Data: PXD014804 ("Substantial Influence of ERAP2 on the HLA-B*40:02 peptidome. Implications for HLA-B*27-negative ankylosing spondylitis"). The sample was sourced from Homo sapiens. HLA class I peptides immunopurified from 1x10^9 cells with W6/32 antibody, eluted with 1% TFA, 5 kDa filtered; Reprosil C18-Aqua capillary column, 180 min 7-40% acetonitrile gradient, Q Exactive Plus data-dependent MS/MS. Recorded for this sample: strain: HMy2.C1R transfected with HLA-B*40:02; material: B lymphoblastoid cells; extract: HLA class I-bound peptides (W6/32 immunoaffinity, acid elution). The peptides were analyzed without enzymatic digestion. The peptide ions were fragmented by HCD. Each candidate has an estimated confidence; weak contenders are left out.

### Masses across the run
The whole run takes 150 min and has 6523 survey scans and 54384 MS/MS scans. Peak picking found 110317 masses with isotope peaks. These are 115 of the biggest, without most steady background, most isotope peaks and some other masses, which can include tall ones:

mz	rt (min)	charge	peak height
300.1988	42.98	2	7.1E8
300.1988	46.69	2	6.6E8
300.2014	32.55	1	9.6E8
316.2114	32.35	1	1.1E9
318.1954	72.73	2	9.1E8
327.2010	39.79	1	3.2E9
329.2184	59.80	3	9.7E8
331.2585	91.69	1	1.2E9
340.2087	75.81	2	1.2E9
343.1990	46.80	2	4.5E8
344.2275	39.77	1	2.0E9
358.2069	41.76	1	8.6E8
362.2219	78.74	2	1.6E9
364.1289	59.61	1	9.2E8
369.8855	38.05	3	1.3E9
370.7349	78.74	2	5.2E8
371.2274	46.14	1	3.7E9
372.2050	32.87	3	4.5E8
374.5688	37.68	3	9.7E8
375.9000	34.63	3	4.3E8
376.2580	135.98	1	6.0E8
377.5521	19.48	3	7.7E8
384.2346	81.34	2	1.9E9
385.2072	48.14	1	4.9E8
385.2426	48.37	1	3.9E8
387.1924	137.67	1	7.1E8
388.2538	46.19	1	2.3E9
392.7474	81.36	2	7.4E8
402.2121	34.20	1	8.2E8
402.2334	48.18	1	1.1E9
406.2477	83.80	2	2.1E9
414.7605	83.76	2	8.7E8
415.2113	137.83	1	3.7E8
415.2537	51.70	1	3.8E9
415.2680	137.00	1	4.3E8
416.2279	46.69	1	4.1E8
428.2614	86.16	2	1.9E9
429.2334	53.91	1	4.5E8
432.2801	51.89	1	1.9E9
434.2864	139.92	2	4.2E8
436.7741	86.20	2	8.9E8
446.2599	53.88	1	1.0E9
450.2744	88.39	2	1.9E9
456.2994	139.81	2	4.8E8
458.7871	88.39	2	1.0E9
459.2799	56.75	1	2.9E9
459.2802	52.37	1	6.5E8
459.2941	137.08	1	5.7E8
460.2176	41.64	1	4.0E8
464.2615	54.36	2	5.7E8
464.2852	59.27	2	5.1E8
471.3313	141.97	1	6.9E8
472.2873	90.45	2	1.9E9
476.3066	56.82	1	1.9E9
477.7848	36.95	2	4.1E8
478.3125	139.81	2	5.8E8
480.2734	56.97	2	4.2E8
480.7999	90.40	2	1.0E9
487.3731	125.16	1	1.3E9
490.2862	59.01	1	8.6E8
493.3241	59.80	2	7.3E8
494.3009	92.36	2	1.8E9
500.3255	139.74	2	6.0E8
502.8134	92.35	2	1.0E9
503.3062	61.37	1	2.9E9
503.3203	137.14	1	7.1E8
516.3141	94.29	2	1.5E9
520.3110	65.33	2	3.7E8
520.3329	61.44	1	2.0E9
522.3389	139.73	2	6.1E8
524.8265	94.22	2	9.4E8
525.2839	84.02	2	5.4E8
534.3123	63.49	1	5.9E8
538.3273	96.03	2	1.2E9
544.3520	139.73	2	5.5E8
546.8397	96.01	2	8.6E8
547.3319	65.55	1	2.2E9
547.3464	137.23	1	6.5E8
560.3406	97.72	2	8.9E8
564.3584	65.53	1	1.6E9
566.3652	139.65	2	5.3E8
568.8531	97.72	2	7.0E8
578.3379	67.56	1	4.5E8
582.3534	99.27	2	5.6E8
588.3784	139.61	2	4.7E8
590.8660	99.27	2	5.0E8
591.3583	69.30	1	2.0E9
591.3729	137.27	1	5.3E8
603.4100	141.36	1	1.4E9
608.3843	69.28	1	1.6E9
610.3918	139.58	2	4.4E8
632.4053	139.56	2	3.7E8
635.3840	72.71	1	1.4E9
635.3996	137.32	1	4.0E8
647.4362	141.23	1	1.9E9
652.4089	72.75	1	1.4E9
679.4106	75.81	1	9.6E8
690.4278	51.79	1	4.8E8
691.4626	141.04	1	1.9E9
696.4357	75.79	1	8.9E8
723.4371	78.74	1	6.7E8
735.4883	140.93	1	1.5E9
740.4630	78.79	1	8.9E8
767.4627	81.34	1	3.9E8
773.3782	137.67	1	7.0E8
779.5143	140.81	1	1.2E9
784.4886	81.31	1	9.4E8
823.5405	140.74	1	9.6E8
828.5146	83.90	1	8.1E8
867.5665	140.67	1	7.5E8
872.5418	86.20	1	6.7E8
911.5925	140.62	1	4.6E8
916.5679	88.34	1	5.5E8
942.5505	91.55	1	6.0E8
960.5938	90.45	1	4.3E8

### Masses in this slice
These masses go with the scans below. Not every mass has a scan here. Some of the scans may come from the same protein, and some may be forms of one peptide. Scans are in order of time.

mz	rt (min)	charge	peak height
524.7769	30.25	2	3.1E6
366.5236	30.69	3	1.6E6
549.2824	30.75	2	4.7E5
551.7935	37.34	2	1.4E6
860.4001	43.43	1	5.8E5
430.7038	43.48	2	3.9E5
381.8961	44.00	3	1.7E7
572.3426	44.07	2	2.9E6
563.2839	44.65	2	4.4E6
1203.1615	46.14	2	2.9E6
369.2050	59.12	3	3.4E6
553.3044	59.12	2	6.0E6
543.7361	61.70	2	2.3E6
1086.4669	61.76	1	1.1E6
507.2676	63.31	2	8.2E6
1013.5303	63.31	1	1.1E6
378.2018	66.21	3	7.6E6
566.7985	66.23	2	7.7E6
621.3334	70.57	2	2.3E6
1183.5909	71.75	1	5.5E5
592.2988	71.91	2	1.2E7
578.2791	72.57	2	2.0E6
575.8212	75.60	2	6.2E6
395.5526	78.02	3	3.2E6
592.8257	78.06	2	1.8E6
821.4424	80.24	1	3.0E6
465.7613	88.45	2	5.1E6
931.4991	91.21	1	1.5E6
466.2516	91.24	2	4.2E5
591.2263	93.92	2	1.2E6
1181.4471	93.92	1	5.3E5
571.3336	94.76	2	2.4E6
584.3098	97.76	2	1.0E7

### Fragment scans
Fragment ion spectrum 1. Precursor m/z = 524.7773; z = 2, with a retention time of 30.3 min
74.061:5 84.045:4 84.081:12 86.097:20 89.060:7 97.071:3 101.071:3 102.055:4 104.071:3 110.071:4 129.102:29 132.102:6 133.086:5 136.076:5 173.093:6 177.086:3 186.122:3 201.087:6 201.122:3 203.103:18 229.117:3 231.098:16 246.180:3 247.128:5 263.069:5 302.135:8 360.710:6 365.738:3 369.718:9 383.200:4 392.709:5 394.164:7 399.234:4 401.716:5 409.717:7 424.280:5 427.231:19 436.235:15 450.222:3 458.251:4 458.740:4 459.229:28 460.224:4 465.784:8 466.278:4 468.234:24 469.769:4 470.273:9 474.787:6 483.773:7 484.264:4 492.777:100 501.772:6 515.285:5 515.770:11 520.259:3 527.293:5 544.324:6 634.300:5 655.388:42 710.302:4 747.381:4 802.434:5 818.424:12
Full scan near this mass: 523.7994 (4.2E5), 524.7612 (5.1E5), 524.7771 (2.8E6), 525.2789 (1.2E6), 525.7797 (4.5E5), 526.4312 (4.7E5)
ID: REIAGKM(ox)DL
How sure: almost certain
Protein: Rho guanine nucleotide exchange factor 18 (ARHGEF18, Q6ZSZ5)
Labelled peaks:
492.777: parent-CH4SO++
655.388: b6
459.229: b8++
86.097: immonium L/I
84.081: immonium K-NH3
515.770: parent-H2O++
470.273: b4
394.164: y3
132.102: y1
247.128: y2
527.293: b5
515.285: y5-CH4SO
392.709: b7-H2O++
401.716: b7++
102.055: immonium E
84.045: immonium E-H2O
399.234: b3
450.222: b8-H2O++
229.117: y2-H2O

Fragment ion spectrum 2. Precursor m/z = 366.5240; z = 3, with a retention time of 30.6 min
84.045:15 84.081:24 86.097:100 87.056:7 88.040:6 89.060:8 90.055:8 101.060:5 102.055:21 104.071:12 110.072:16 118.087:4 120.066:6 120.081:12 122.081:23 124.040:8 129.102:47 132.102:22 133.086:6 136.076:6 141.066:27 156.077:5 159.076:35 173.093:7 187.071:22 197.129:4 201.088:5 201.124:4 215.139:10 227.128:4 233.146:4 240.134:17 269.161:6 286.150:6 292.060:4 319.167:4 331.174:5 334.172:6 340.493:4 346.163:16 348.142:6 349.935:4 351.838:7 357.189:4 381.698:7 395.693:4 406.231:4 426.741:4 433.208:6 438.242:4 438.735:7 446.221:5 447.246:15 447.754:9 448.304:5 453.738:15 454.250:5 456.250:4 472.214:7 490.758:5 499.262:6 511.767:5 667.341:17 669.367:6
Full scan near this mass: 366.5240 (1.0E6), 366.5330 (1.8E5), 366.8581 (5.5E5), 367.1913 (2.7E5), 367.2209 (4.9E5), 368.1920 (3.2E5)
ID: GEELKGHNTL
How sure: highly likely
Protein: Glutamine--tRNA ligase (QARS1, P47897)
Labelled peaks:
86.097: immonium L/I
159.076: a2
84.081: immonium K-NH3
132.102: y1
187.071: b2
102.055: immonium E
110.072: immonium H
447.246: y8-H2O++
84.045: immonium E-H2O
215.139: y2-H2O
87.056: immonium N
433.208: b8++
669.367: y6
511.767: y9-H2O++
233.146: y2
456.250: y8++

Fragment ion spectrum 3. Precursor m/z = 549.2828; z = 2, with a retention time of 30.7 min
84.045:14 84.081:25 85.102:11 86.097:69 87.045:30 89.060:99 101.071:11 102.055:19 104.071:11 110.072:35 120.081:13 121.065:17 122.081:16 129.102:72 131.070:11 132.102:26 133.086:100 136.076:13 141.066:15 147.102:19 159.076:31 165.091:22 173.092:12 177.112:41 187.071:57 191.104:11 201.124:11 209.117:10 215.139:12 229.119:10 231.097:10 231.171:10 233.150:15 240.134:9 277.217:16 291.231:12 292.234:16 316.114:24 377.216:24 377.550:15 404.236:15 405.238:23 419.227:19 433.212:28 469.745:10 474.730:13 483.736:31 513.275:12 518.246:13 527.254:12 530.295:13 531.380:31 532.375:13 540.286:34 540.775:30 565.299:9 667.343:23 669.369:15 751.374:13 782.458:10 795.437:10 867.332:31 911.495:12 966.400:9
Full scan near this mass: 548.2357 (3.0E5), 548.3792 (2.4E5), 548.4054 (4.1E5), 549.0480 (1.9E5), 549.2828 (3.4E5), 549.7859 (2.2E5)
Same neutral mass as scan 2, at another charge and at about the same time. Recurring here: scan 2's b2, b8++, y1, y2 and y6.
ID: GEELKGHNTL
How sure: almost certain
Protein: Glutamine--tRNA ligase (QARS1, P47897)
Labelled peaks:
86.097: immonium L/I
187.071: b2
110.072: immonium H
483.736: b9++
159.076: a2
540.775: parent-NH3++
433.212: b8++
132.102: y1
84.081: immonium K-NH3
316.114: b3
102.055: immonium E
669.369: y6
233.150: y2
84.045: immonium E-H2O
474.730: b9-H2O++
751.374: b7
215.139: y2-H2O
911.495: y8
782.458: y7

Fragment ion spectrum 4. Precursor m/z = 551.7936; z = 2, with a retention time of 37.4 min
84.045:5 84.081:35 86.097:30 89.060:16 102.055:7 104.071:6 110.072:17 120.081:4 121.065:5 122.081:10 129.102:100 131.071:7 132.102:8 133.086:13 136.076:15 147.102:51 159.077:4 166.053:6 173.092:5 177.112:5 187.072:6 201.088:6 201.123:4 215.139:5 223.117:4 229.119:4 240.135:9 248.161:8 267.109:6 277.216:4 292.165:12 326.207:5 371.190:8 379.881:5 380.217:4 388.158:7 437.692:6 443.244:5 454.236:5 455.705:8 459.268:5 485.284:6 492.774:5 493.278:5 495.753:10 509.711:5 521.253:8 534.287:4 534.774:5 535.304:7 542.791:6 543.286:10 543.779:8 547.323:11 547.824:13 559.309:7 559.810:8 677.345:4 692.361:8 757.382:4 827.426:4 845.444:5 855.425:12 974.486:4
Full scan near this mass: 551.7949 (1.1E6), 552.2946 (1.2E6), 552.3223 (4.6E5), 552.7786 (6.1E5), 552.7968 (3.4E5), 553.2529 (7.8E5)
ID: KEGYTIYKT
How sure: almost certain
Protein: Clustered mitochondria protein homolog (CLUH, O75153)
Labelled peaks:
84.081: immonium K-NH3
86.097: immonium L/I
136.076: immonium Y
855.425: b7
543.286: parent-NH3++
240.135: b2-H2O
248.161: y2
692.361: b6
102.055: y1-H2O
542.791: parent-H2O++
84.045: immonium E-H2O
845.444: y7
827.426: y7-H2O
974.486: y8

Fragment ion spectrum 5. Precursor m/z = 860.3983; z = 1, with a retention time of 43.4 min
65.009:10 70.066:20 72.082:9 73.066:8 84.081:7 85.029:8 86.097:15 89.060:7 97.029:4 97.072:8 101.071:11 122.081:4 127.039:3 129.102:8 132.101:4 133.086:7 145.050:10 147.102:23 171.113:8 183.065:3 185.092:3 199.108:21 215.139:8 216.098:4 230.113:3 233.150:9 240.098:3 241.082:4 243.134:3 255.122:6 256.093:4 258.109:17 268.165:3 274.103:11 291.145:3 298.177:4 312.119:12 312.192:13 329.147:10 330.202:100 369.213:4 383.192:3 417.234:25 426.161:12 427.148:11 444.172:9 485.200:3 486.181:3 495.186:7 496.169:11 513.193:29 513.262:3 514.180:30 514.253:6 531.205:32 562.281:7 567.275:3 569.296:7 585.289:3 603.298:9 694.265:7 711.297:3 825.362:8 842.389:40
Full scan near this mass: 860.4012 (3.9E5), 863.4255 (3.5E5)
ID: QEADSPTL
How sure: almost certain
Protein: Integrin beta-7 (ITGB7, P26010)
Labelled peaks:
330.202: y3
842.389: parent-H2O
531.205: b5
514.180: b5-NH3
513.193: b5-H2O
417.234: y4
199.108: int. PT
70.066: immonium P
258.109: b2
86.097: immonium L/I
312.192: y3-H2O
426.161: b4-H2O
274.103: int. ADS
101.071: a1
427.148: b4-NH3
329.147: b3
233.150: y2
603.298: y6
444.172: b4
215.139: y2-H2O
171.113: int. PT-CO
514.253: y5-H2O
132.101: y1
256.093: int. ADS-H2O
711.297: b7-H2O
585.289: y6-H2O
185.092: int. SP
230.113: a2

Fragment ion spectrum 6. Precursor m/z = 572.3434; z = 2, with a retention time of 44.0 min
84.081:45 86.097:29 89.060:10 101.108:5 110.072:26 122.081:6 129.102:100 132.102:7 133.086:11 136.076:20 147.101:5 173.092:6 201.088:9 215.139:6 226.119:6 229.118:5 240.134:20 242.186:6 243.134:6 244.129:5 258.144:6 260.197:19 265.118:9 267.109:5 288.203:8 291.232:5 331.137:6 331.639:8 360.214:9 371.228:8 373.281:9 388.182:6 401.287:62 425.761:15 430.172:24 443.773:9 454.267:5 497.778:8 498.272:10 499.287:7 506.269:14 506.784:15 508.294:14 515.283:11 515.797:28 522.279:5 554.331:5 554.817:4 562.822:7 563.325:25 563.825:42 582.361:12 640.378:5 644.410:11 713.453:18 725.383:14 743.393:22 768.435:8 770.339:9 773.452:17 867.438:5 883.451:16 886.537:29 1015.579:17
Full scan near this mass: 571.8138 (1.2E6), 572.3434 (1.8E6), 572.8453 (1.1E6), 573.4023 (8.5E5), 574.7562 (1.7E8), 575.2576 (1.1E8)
ID: KEIEKDLRL
How sure: almost certain
Protein: WASH complex subunit 4 (WASHC4, Q2M389)
Labelled peaks:
401.287: y3
84.081: immonium K-NH3
563.825: parent-NH3++
886.537: y7
86.097: immonium L/I
743.393: b6
240.134: b2-H2O
773.452: y6
1015.579: y8
508.294: y8++
725.383: b6-H2O
644.410: y5
443.773: y7++
288.203: y2
371.228: b3
132.102: y1
499.287: y4-NH3
243.134: int. EI
258.144: b2
215.139: int. EI-CO
229.118: int. DL
101.108: a1
244.129: int. KD

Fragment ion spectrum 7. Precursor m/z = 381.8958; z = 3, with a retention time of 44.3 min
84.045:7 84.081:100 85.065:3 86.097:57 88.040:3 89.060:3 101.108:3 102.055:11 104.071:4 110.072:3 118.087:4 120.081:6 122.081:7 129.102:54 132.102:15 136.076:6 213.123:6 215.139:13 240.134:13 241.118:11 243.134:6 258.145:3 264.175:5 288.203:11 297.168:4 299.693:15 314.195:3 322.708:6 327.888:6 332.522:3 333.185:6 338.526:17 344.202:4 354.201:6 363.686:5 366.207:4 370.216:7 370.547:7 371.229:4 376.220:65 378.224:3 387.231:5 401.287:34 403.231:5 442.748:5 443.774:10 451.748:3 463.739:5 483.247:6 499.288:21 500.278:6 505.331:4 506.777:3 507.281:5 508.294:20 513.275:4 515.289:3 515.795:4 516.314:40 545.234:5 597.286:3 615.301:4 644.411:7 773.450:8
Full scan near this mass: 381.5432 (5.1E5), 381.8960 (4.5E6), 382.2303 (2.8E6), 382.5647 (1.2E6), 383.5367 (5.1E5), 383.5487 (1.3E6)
Same neutral mass as scan 6, at another charge and at about the same time. The peaks in common include that scan's b3, y1, y2, y3, y5, y6, y7++ and y8++.
ID: KEIEKDLRL
How sure: almost certain
Protein: WASH complex subunit 4 (WASHC4, Q2M389)
Labelled peaks:
84.081: immonium K-NH3
376.220: parent-NH3+++
86.097: immonium L/I
516.314: y4
401.287: y3
499.288: y4-NH3
508.294: y8++
132.102: y1
240.134: b2-H2O
215.139: int. EI-CO
288.203: y2
241.118: b2-NH3
102.055: immonium E
443.774: y7++
773.450: y6
84.045: immonium E-H2O
644.411: y5
243.134: int. EI
500.278: b4
322.708: y5++
483.247: b4-NH3
354.201: b3-NH3
387.231: y6++
363.686: b6-NH3++
371.229: b3
378.224: y6-H2O++
101.108: a1
314.195: y5-NH3++
258.145: b2
88.040: immonium D

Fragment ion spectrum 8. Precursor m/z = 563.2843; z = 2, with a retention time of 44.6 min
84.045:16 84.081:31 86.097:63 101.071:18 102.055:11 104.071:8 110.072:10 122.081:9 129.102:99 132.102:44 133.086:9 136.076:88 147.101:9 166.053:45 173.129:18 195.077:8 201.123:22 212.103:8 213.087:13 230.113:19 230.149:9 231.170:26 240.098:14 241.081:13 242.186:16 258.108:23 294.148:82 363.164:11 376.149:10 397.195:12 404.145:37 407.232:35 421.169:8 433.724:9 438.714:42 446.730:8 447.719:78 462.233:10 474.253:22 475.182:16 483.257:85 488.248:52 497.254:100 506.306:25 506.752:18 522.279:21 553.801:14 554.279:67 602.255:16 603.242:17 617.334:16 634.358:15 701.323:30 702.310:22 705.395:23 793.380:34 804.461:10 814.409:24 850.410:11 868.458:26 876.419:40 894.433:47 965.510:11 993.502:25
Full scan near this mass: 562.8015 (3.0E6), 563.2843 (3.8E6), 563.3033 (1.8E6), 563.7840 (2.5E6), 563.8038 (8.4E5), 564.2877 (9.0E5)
ID: QEYAQVIKM(ox)
How sure: almost certain
Protein: Eukaryotic translation initiation factor 1A, Y-chromosomal (EIF1AY, O14602) (or a close relative)
Labelled peaks:
136.076: immonium Y
294.148: y2
554.279: parent-H2O++
86.097: immonium L/I
166.053: y1
404.145: b3-NH3
407.232: y3
84.081: immonium K-NH3
701.323: b6-H2O
868.458: y7
814.409: b7-H2O
705.395: y6
258.108: b2
702.310: b6-NH3
230.113: a2
101.071: a1
603.242: b5-NH3
475.182: b4-NH3
84.045: immonium E-H2O
617.334: y5-NH3
242.186: int. IK
602.255: b5-H2O
634.358: y5
240.098: b2-H2O
241.081: b2-NH3
102.055: immonium E
363.164: int. YAQ
804.461: y7-CH4SO
462.233: int. YAQV
230.149: y2-CH4SO
421.169: b3

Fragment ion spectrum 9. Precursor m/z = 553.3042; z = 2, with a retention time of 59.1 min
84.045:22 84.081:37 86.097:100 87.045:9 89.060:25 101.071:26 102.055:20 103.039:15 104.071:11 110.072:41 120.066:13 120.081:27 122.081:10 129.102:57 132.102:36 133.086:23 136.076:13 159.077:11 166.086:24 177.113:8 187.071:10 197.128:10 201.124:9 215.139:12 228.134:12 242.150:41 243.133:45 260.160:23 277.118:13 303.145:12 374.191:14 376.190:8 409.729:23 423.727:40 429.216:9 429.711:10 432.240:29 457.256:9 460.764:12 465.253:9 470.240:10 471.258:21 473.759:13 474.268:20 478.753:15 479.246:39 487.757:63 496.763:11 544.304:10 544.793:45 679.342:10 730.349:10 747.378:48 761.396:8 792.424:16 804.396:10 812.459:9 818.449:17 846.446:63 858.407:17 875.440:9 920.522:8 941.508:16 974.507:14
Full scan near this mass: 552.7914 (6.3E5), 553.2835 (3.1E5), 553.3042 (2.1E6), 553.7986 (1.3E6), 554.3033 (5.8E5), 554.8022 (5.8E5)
ID: KERGFEVQL
How sure: highly likely
Protein: Sodium channel and clathrin linker 1 (SCLT1, Q96NL6)
Labelled peaks:
86.097: immonium L/I
487.757: b8++
846.446: b7
747.378: b6
243.133: y2-NH3
544.793: parent-NH3++
242.150: y2-H2O
423.727: b7++
479.246: b8-NH3++
84.081: immonium K-NH3
132.102: y1
120.081: immonium F
101.071: immonium Q
260.160: y2
84.045: immonium E-H2O
102.055: immonium E
818.449: a7
478.753: b8-H2O++
974.507: b8
374.191: b6++
277.118: int. FE
228.134: int. VQ
730.349: b6-NH3

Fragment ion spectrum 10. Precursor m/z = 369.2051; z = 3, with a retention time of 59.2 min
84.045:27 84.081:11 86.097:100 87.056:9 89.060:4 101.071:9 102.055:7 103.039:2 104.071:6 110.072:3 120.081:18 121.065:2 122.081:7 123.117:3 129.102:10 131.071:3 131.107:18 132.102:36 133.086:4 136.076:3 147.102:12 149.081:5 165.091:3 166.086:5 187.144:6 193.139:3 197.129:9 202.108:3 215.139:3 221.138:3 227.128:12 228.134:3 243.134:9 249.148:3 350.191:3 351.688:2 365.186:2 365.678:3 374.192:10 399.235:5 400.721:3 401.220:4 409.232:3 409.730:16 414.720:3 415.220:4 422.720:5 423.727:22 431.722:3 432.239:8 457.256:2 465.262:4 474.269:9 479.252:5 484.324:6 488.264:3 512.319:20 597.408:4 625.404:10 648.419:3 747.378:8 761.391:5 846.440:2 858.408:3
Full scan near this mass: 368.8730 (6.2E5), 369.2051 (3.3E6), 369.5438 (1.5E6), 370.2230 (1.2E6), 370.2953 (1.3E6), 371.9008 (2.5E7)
The same neutral mass as scan 9, at another charge and at about the same time. Shared peaks include scan 9's b6, b6++, b7, b7++ and y1.
ID: KERGFEVQL
How sure: highly likely
Protein: Sodium channel and clathrin linker 1 (SCLT1, Q96NL6)
Labelled peaks:
86.097: immonium L/I
132.102: y1
84.045: immonium E-H2O
423.727: b7++
120.081: immonium F
84.081: immonium K-NH3
374.192: b6++
101.071: immonium Q
243.134: y2-NH3
747.378: b6
102.055: immonium E
414.720: b7-H2O++
228.134: int. VQ
365.678: b6-NH3++
846.440: b7
365.186: b6-H2O++
121.065: b2-NH3++

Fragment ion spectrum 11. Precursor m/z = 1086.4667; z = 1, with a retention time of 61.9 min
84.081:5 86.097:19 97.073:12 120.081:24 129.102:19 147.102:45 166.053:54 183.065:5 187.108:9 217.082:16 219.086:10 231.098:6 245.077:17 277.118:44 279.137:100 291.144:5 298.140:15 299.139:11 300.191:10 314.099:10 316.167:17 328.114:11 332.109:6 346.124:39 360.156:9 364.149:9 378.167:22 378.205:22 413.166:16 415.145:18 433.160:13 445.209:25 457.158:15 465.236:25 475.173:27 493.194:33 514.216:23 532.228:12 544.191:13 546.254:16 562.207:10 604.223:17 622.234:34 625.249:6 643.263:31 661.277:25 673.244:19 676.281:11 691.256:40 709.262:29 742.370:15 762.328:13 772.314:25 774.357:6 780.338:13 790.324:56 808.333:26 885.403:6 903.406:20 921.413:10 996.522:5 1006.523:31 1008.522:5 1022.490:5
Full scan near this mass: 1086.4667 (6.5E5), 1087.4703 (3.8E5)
ID: FETDESVLM(ox)
How sure: almost certain
Protein: Histone RNA hairpin-binding protein (SLBP, Q14493)
Labelled peaks:
279.137: y2
790.324: b7-H2O
166.053: y1
277.118: b2
691.256: b6-H2O
346.124: int. ETD
622.234: b5
493.194: b4
709.262: b6
808.333: b7
465.236: y4
120.081: immonium F
378.205: y3
378.167: b3
903.406: b8-H2O
86.097: immonium L/I
604.223: b5-H2O
245.077: int. DE
217.082: int. TD
780.338: a7
328.114: int. ETD-H2O
300.191: int. SVL
921.413: b8
314.099: int. DES-H2O
187.108: int. SV
231.098: int. ET
332.109: int. DES

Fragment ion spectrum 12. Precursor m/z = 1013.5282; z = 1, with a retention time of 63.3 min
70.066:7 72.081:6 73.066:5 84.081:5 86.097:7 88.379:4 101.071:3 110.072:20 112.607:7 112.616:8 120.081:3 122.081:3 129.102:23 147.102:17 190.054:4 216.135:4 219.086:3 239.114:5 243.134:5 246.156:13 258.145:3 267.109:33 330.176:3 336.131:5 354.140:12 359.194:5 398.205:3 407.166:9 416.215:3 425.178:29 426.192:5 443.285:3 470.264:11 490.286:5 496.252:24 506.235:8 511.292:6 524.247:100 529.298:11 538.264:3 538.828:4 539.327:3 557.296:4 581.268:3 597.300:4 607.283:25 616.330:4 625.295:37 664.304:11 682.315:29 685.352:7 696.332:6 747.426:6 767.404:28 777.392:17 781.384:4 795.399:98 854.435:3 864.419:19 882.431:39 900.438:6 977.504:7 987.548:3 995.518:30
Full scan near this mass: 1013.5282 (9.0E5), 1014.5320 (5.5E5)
ID: HESAVTGLSL
How sure: almost certain
Protein: Pre-mRNA-processing factor 19 (PRPF19, Q9UMS4)
Labelled peaks:
524.247: b5
795.399: b8
882.431: b9
625.295: b6
267.109: b2
995.518: parent-H2O
682.315: b7
425.178: b4
767.404: a8
607.283: b6-H2O
496.252: a5
110.072: immonium H
864.419: b9-H2O
777.392: b8-H2O
354.140: b3
664.304: b7-H2O
506.235: b5-H2O
86.097: immonium L/I
747.426: y8
72.081: immonium V
490.286: y5
359.194: int. SAVT
239.114: a2
597.300: a6
258.145: int. SAV
854.435: a9

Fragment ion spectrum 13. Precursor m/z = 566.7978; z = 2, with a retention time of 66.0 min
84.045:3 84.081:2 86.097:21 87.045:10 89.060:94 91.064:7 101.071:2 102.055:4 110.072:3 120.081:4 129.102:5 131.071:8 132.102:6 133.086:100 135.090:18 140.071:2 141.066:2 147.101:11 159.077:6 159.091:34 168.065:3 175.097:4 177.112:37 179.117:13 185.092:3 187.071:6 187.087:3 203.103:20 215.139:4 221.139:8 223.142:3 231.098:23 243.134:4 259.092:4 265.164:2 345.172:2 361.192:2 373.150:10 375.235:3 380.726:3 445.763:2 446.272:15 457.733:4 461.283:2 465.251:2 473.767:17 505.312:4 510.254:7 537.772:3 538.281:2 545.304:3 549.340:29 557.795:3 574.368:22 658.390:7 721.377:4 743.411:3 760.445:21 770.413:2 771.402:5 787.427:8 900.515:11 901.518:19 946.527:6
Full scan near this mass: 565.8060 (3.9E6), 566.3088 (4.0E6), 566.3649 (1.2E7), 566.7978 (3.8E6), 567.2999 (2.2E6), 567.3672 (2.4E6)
ID: GEWWKARSL
How sure: almost certain
Protein: Tyrosine-protein kinase HCK (HCK, P08631)
Labelled peaks:
159.091: immonium W
574.368: y5
760.445: y6
86.097: immonium L/I
473.767: y7++
446.272: y4
373.150: b3
132.102: y1
946.527: y7
159.077: a2
187.071: b2
457.733: b7++
102.055: immonium E
380.726: y6++
375.235: y3
84.045: immonium E-H2O
557.795: parent-H2O++
84.081: immonium K-NH3
465.251: y7-NH3++

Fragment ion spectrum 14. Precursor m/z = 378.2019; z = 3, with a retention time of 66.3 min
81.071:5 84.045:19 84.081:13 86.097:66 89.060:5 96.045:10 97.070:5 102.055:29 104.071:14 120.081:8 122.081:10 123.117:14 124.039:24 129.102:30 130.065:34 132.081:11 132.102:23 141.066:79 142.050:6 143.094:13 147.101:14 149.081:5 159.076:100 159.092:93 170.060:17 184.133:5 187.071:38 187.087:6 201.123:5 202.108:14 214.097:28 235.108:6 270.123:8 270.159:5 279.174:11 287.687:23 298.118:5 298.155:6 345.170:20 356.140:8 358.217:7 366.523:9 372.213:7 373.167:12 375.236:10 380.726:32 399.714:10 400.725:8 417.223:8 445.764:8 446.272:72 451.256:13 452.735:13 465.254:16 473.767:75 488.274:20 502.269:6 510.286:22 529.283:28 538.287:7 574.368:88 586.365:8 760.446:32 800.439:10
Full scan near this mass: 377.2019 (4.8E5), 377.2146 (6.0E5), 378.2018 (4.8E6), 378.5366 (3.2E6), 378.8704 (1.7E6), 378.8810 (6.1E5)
Same neutral mass as scan 13, in a different charge state and at about the same time. The peaks in common include scan 13's b2, y1, y3, y4, y5, y6, y6++ and y7++.
ID: GEWWKARSL
How sure: almost certain
Protein: Tyrosine-protein kinase HCK (HCK, P08631)
Labelled peaks:
159.076: a2
159.092: immonium W
574.368: y5
473.767: y7++
446.272: y4
86.097: immonium L/I
187.071: b2
380.726: y6++
760.446: y6
102.055: immonium E
529.283: y8-H2O++
287.687: y5++
132.102: y1
345.170: int. WW-CO
84.045: immonium E-H2O
465.254: y7-NH3++
84.081: immonium K-NH3
373.167: int. WW
279.174: y5-NH3++
375.236: y3
538.287: y8++
372.213: y6-NH3++
201.123: y2-H2O

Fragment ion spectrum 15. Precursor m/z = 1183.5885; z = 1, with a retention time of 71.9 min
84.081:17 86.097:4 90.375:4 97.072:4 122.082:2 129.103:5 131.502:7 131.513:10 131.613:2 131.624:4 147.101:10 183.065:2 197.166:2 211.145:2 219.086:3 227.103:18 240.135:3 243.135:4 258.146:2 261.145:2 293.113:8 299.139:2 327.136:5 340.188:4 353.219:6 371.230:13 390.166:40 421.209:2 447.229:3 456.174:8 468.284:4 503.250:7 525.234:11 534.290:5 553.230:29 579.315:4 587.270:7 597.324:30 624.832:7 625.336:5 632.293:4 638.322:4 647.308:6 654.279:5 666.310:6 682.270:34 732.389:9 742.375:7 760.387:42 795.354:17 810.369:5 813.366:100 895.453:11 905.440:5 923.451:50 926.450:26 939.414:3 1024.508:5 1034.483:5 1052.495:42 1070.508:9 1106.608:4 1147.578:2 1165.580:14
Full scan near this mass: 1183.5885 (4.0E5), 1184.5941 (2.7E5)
ID: KELPEYYEL
How sure: almost certain
Protein: SWI/SNF-related matrix-associated actin-dependent regulator of chromatin subfamily A member 2 (SMARCA2, P51531) (or a close relative)
Labelled peaks:
813.366: y6
923.451: b7
1052.495: b8
760.387: b6
390.166: int. PEY
682.270: int. PEYYE
597.324: b5
553.230: int. PEYY
926.450: y7
227.103: int. PE
795.354: y6-H2O
84.081: immonium K-NH3
1165.580: parent-H2O
371.230: b3
895.453: a7
732.389: a6
456.174: int. EYY
293.113: int. EY
503.250: int. LPEY
587.270: y4
742.375: b6-H2O
1034.483: b8-H2O
327.136: int. YY
905.440: b7-H2O
340.188: int. ELP
579.315: b5-H2O
468.284: b4
243.135: y2-H2O
86.097: immonium L/I
211.145: int. LP
261.145: y2
258.146: b2
299.139: int. YY-CO

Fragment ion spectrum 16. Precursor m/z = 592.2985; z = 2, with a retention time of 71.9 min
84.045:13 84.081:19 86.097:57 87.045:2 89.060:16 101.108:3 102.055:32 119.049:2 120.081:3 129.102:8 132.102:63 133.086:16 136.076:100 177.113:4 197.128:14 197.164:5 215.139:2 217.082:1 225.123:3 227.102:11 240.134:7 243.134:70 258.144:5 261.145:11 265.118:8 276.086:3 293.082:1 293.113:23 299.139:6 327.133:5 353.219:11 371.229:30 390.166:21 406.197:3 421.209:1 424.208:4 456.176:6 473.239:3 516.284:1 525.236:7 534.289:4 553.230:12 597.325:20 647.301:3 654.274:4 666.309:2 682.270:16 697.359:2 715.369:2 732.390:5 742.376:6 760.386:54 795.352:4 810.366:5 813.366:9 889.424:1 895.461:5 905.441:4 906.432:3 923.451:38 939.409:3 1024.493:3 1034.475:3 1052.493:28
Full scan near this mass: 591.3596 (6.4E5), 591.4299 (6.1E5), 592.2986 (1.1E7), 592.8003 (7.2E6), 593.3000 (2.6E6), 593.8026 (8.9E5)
Same neutral mass as scan 15, in a different charge state and at about the same time. Recurring here: that scan's b2, b3, b5, b6, b7, b8, y2 and y6.
ID: KELPEYYEL
How sure: almost certain
Protein: SWI/SNF-related matrix-associated actin-dependent regulator of chromatin subfamily A member 2 (SMARCA2, P51531) (or a close relative)
Labelled peaks:
136.076: immonium Y
243.134: y2-H2O
132.102: y1
86.097: immonium L/I
760.386: b6
923.451: b7
102.055: immonium E
371.229: b3
1052.493: b8
293.113: int. EY
390.166: int. PEY
597.325: b5
84.081: immonium K-NH3
682.270: int. PEYYE
84.045: immonium E-H2O
553.230: int. PEYY
227.102: int. PE
353.219: b3-H2O
261.145: y2
813.366: y6
265.118: int. EY-CO
240.134: b2-H2O
456.176: int. EYY
299.139: int. YY-CO
742.376: b6-H2O
895.461: a7
327.133: int. YY
258.144: b2
732.390: a6
905.441: b7-H2O
795.352: y6-H2O
424.208: y3
1024.493: a8
406.197: y3-H2O
1034.475: b8-H2O
906.432: b7-NH3
101.108: a1

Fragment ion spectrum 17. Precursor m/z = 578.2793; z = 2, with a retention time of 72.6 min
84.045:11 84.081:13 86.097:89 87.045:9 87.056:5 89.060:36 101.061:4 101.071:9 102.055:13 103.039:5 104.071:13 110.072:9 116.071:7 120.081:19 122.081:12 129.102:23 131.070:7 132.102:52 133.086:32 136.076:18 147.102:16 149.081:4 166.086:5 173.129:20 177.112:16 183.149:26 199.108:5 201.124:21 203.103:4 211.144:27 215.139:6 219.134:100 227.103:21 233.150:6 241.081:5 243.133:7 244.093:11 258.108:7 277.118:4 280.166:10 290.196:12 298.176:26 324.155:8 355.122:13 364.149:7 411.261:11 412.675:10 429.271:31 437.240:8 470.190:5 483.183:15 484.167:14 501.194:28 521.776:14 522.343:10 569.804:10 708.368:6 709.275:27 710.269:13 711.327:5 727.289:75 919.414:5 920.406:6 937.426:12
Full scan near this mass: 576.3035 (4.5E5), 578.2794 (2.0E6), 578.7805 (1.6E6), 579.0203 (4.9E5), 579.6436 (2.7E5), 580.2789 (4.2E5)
ID: QENEPEPLSL
How sure: almost certain
Protein: SAM domain-containing protein SAMSN-1 (SAMSN1, Q9NSI8)
Labelled peaks:
219.134: y2
86.097: immonium L/I
727.289: b6
132.102: y1
429.271: y4
501.194: b4
211.144: int. PL
709.275: b6-H2O
183.149: int. PL-CO
298.176: int. PLS
227.103: int. EP
201.124: y2-H2O
483.183: b4-H2O
484.167: b4-NH3
710.269: b6-NH3
102.055: immonium E
355.122: b3-NH3
937.426: b8
244.093: int. EN
84.045: immonium E-H2O
411.261: y4-H2O
280.166: int. PLS-H2O
101.071: a1
437.240: int. PEPL
324.155: int. PEP
258.108: b2
920.406: b8-NH3
919.414: b8-H2O
87.056: immonium N
199.108: int. EP-CO
241.081: b2-NH3
470.190: int. ENEP

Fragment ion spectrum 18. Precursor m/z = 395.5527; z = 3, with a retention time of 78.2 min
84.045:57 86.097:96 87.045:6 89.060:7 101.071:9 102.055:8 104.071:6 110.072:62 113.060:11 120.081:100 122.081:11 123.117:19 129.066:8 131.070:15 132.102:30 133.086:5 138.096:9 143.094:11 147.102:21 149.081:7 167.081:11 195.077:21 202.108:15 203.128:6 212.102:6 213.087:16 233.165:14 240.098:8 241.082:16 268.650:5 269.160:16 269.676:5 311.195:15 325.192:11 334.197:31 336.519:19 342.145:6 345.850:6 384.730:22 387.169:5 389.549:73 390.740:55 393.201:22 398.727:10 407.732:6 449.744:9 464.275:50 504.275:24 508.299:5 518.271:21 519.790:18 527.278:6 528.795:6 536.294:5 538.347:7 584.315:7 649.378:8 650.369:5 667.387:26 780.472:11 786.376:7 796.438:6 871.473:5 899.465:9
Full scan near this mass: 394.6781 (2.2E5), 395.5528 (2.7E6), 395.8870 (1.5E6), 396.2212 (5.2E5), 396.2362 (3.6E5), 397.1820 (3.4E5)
ID: QEFLERIHL
How sure: almost certain
Protein: SAM domain-containing protein SAMSN-1 (SAMSN1, Q9NSI8)
Labelled peaks:
120.081: immonium F
86.097: immonium L/I
389.549: parent-H2O+++
110.072: immonium H
84.045: immonium E-H2O
390.740: y6++
464.275: y7++
334.197: y5++
132.102: y1
667.387: y5
393.201: b6-H2O++
519.790: y8-H2O++
269.160: y2
241.082: b2-NH3
325.192: y5-H2O++
780.472: y6
449.744: b7-H2O++
101.071: a1
899.465: b7-NH3
649.378: y5-H2O
102.055: immonium E
240.098: b2-H2O
786.376: b6-NH3
538.347: y4
527.278: b8++
528.795: y8++
269.676: y4++
536.294: int. ERIH
387.169: b3-H2O

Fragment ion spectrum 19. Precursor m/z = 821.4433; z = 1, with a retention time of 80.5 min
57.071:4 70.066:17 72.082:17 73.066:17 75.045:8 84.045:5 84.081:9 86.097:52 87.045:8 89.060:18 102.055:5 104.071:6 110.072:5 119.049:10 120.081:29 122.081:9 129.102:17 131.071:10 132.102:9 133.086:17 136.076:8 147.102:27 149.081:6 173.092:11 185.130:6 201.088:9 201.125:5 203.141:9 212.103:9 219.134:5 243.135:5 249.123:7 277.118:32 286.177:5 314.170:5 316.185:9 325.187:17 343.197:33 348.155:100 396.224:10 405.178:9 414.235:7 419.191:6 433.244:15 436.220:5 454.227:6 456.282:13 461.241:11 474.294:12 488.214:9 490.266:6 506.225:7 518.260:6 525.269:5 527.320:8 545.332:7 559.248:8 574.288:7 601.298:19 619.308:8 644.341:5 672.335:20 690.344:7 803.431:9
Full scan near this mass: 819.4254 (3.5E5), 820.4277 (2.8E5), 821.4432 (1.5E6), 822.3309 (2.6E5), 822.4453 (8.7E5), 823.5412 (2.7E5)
ID: FEALGTAL
How sure: almost certain
Protein: Cytoskeleton-associated protein 5 (CKAP5, Q14008)
Labelled peaks:
348.155: b3
86.097: immonium L/I
343.197: y4-H2O
277.118: b2
120.081: immonium F
672.335: b7-H2O
601.298: b6-H2O
433.244: a4
456.282: y5-H2O
474.294: y5
173.092: int. TA
461.241: b4
803.431: parent-H2O
203.141: y2
132.102: y1
201.088: int. EA
619.308: b6
527.320: y6-H2O
545.332: y6
690.344: b7
249.123: a2
185.130: y2-H2O
518.260: b5
490.266: a5
84.045: immonium E-H2O
102.055: immonium E
314.170: int. EAL
286.177: y3-H2O

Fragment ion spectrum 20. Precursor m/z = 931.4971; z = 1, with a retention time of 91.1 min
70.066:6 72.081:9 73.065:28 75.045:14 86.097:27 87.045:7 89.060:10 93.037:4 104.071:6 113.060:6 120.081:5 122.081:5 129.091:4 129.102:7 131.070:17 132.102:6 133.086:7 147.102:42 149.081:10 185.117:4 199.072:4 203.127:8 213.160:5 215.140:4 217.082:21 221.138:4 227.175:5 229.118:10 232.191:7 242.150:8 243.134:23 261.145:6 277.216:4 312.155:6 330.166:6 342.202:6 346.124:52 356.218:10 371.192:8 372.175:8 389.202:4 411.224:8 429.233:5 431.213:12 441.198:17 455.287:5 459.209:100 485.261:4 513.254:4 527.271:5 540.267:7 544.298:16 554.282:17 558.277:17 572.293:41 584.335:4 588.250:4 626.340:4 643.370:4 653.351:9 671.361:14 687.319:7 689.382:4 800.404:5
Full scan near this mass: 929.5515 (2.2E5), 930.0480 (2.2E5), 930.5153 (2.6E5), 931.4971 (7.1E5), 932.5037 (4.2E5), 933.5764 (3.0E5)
ID: SEELIVEL
How sure: almost certain
Protein: Integrin beta-7 (ITGB7, P26010)
Labelled peaks:
459.209: b4
346.124: b3
572.293: b5
86.097: immonium L/I
243.134: y2-H2O
217.082: b2
441.198: b4-H2O
554.282: b5-H2O
544.298: a5
671.361: b6
431.213: a4
229.118: int. VE
356.218: int. ELI
653.351: b6-H2O
72.081: immonium V
372.175: int. EEL
132.102: y1
342.202: y3-H2O
261.145: y2
800.404: b7
213.160: int. IV
227.175: int. LI
455.287: y4-H2O
643.370: a6
485.261: int. EELI

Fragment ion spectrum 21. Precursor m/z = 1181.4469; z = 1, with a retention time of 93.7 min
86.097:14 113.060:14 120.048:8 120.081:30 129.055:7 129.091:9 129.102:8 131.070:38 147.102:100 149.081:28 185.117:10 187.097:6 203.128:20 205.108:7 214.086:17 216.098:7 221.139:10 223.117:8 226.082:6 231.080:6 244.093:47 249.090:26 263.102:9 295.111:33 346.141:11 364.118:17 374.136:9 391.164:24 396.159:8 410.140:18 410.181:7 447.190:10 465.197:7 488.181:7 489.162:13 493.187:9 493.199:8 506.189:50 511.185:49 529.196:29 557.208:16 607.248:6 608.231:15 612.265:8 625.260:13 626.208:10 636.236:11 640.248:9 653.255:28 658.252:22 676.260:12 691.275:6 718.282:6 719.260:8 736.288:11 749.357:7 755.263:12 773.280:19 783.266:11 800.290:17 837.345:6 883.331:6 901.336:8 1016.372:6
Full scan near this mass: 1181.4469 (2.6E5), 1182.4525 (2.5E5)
ID: NEFDFM(ox)TDF
How sure: almost certain
Protein: Cbp/p300-interacting transactivator 2 (CITED2, Q99967)
Labelled peaks:
506.189: b4
511.185: y4-H2O
244.093: b2
120.081: immonium F
529.196: y4
653.255: b5
391.164: b3
658.252: y5-H2O
773.280: y6-H2O
410.140: int. DFM(ox)
364.118: int. M(ox)TD
800.290: b6
557.208: int. FDFM(ox)
625.260: a5
489.162: b4-NH3
676.260: y5
636.236: b5-NH3
736.288: b6-CH4SO
783.266: b6-NH3
263.102: y2-H2O
901.336: b7
612.265: y5-CH4SO
396.159: int. FM(ox)T
465.197: y4-CH4SO
216.098: a2
488.181: b4-H2O
1016.372: b8
837.345: b7-CH4SO
883.331: b7-H2O

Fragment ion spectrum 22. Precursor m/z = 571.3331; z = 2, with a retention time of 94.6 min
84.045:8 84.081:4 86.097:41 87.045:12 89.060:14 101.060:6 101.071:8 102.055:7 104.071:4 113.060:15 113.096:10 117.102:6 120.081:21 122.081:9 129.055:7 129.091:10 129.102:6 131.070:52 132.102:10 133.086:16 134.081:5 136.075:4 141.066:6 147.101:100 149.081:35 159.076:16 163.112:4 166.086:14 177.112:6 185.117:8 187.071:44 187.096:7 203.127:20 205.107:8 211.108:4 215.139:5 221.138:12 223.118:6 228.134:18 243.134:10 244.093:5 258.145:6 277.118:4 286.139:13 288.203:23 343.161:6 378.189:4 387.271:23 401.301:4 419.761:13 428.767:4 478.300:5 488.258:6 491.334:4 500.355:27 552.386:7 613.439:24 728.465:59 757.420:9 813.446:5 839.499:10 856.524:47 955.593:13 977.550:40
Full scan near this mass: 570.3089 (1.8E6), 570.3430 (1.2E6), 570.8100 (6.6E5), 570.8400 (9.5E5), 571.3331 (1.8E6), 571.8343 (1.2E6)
ID: GEVQDLLVRL
How sure: almost certain
Protein: Bromodomain adjacent to zinc finger domain protein 2A (BAZ2A, Q9UIF9) (or a close relative)
Labelled peaks:
728.465: y6
856.524: y7
187.071: b2
86.097: immonium L/I
500.355: y4
613.439: y5
288.203: y2
387.271: y3
159.076: a2
286.139: b3
419.761: y7-H2O++
955.593: y8
132.102: y1
839.499: y7-NH3
101.071: immonium Q
84.045: immonium E-H2O
102.055: immonium E
343.161: int. VQD
258.145: a3
478.300: y8++
428.767: y7++

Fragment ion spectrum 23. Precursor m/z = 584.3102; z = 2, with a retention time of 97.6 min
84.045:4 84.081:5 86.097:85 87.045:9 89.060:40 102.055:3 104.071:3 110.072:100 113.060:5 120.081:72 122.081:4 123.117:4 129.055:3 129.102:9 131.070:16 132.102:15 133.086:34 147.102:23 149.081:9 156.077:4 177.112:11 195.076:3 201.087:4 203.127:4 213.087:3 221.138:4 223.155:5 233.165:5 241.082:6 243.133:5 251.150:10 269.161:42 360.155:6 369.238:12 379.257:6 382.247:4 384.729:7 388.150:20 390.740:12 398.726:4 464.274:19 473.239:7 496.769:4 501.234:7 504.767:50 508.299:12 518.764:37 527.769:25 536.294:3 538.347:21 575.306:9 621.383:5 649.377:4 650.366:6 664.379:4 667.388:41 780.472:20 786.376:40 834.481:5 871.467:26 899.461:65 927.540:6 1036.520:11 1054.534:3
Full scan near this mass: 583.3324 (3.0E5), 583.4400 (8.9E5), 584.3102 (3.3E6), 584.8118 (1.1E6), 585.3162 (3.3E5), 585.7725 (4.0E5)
Relative to scan 18, the neutral mass is about 17.03 Da lighter. The peaks in common include that scan's y1, y2, y4, y5, y6, y6++ and y7++. Moved by the same mass, divided by the ion's charge: scan 18's b8++ to 518.764.
ID: (pyro)-QEFLERIHL
How sure: almost certain
Protein: SAM domain-containing protein SAMSN-1 (SAMSN1, Q9NSI8)
Labelled peaks:
110.072: immonium H
86.097: immonium L/I
120.081: immonium F
899.461: b7
269.161: y2
667.388: y5
786.376: b6
518.764: b8++
871.467: a7
538.347: y4
388.150: b3
780.472: y6
464.274: y7++
132.102: y1
390.740: y6++
1036.520: b8
251.150: y2-H2O
575.306: parent-H2O++
501.234: b4
473.239: a4
360.155: a3
650.366: y5-NH3
241.082: b2
927.540: y7
243.133: int. LE
84.045: a1
382.247: y3
649.377: y5-H2O
213.087: a2
102.055: immonium E
536.294: int. ERIH

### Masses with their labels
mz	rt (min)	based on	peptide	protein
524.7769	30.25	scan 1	REIAGKM(ox)DL	ARHGEF18
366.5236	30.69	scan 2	GEELKGHNTL	QARS1
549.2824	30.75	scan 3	GEELKGHNTL	QARS1
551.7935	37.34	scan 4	KEGYTIYKT	CLUH
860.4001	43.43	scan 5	QEADSPTL	ITGB7
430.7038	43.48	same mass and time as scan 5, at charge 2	QEADSPTL	ITGB7
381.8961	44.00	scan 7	KEIEKDLRL	WASHC4
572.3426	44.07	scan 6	KEIEKDLRL	WASHC4
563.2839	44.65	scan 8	QEYAQVIKM(ox)	EIF1AY (or a close relative)
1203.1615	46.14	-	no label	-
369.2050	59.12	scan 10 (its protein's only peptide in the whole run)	KERGFEVQL	SCLT1 (rests on one peptide)
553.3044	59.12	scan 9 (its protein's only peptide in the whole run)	KERGFEVQL	SCLT1 (rests on one peptide)
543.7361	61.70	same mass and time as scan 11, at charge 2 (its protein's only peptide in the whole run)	FETDESVLM(ox)	SLBP (rests on one peptide)
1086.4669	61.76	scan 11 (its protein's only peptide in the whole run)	FETDESVLM(ox)	SLBP (rests on one peptide)
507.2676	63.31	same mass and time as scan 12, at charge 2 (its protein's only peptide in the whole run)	HESAVTGLSL	PRPF19 (rests on one peptide)
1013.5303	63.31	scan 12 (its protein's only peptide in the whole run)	HESAVTGLSL	PRPF19 (rests on one peptide)
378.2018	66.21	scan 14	GEWWKARSL	HCK
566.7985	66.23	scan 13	GEWWKARSL	HCK
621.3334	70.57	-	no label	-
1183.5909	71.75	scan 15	KELPEYYEL	SMARCA2 (or a close relative)
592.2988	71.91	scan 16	KELPEYYEL	SMARCA2 (or a close relative)
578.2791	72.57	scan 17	QENEPEPLSL	SAMSN1
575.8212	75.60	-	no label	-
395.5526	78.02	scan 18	QEFLERIHL	SAMSN1
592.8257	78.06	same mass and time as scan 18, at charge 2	QEFLERIHL	SAMSN1
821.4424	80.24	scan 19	FEALGTAL	CKAP5
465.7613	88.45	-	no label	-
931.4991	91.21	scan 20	SEELIVEL	ITGB7
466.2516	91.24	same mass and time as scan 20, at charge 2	SEELIVEL	ITGB7
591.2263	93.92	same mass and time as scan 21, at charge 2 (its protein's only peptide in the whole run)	NEFDFM(ox)TDF	CITED2 (rests on one peptide)
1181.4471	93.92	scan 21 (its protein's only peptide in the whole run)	NEFDFM(ox)TDF	CITED2 (rests on one peptide)
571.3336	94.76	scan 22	GEVQDLLVRL	BAZ2A (or a close relative)
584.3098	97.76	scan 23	(pyro)-QEFLERIHL	SAMSN1

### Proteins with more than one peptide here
- Scans 5 and 20: 2 peptides of Integrin beta-7 (ITGB7, P26010). These scans cover residues 463-470 and 791-798 of its 798 residues.
- Scans 17, 18 and 23: 2 peptides of SAM domain-containing protein SAMSN-1 (SAMSN1, Q9NSI8). These scans cover residues 247-255 and 311-320 of its 373 residues.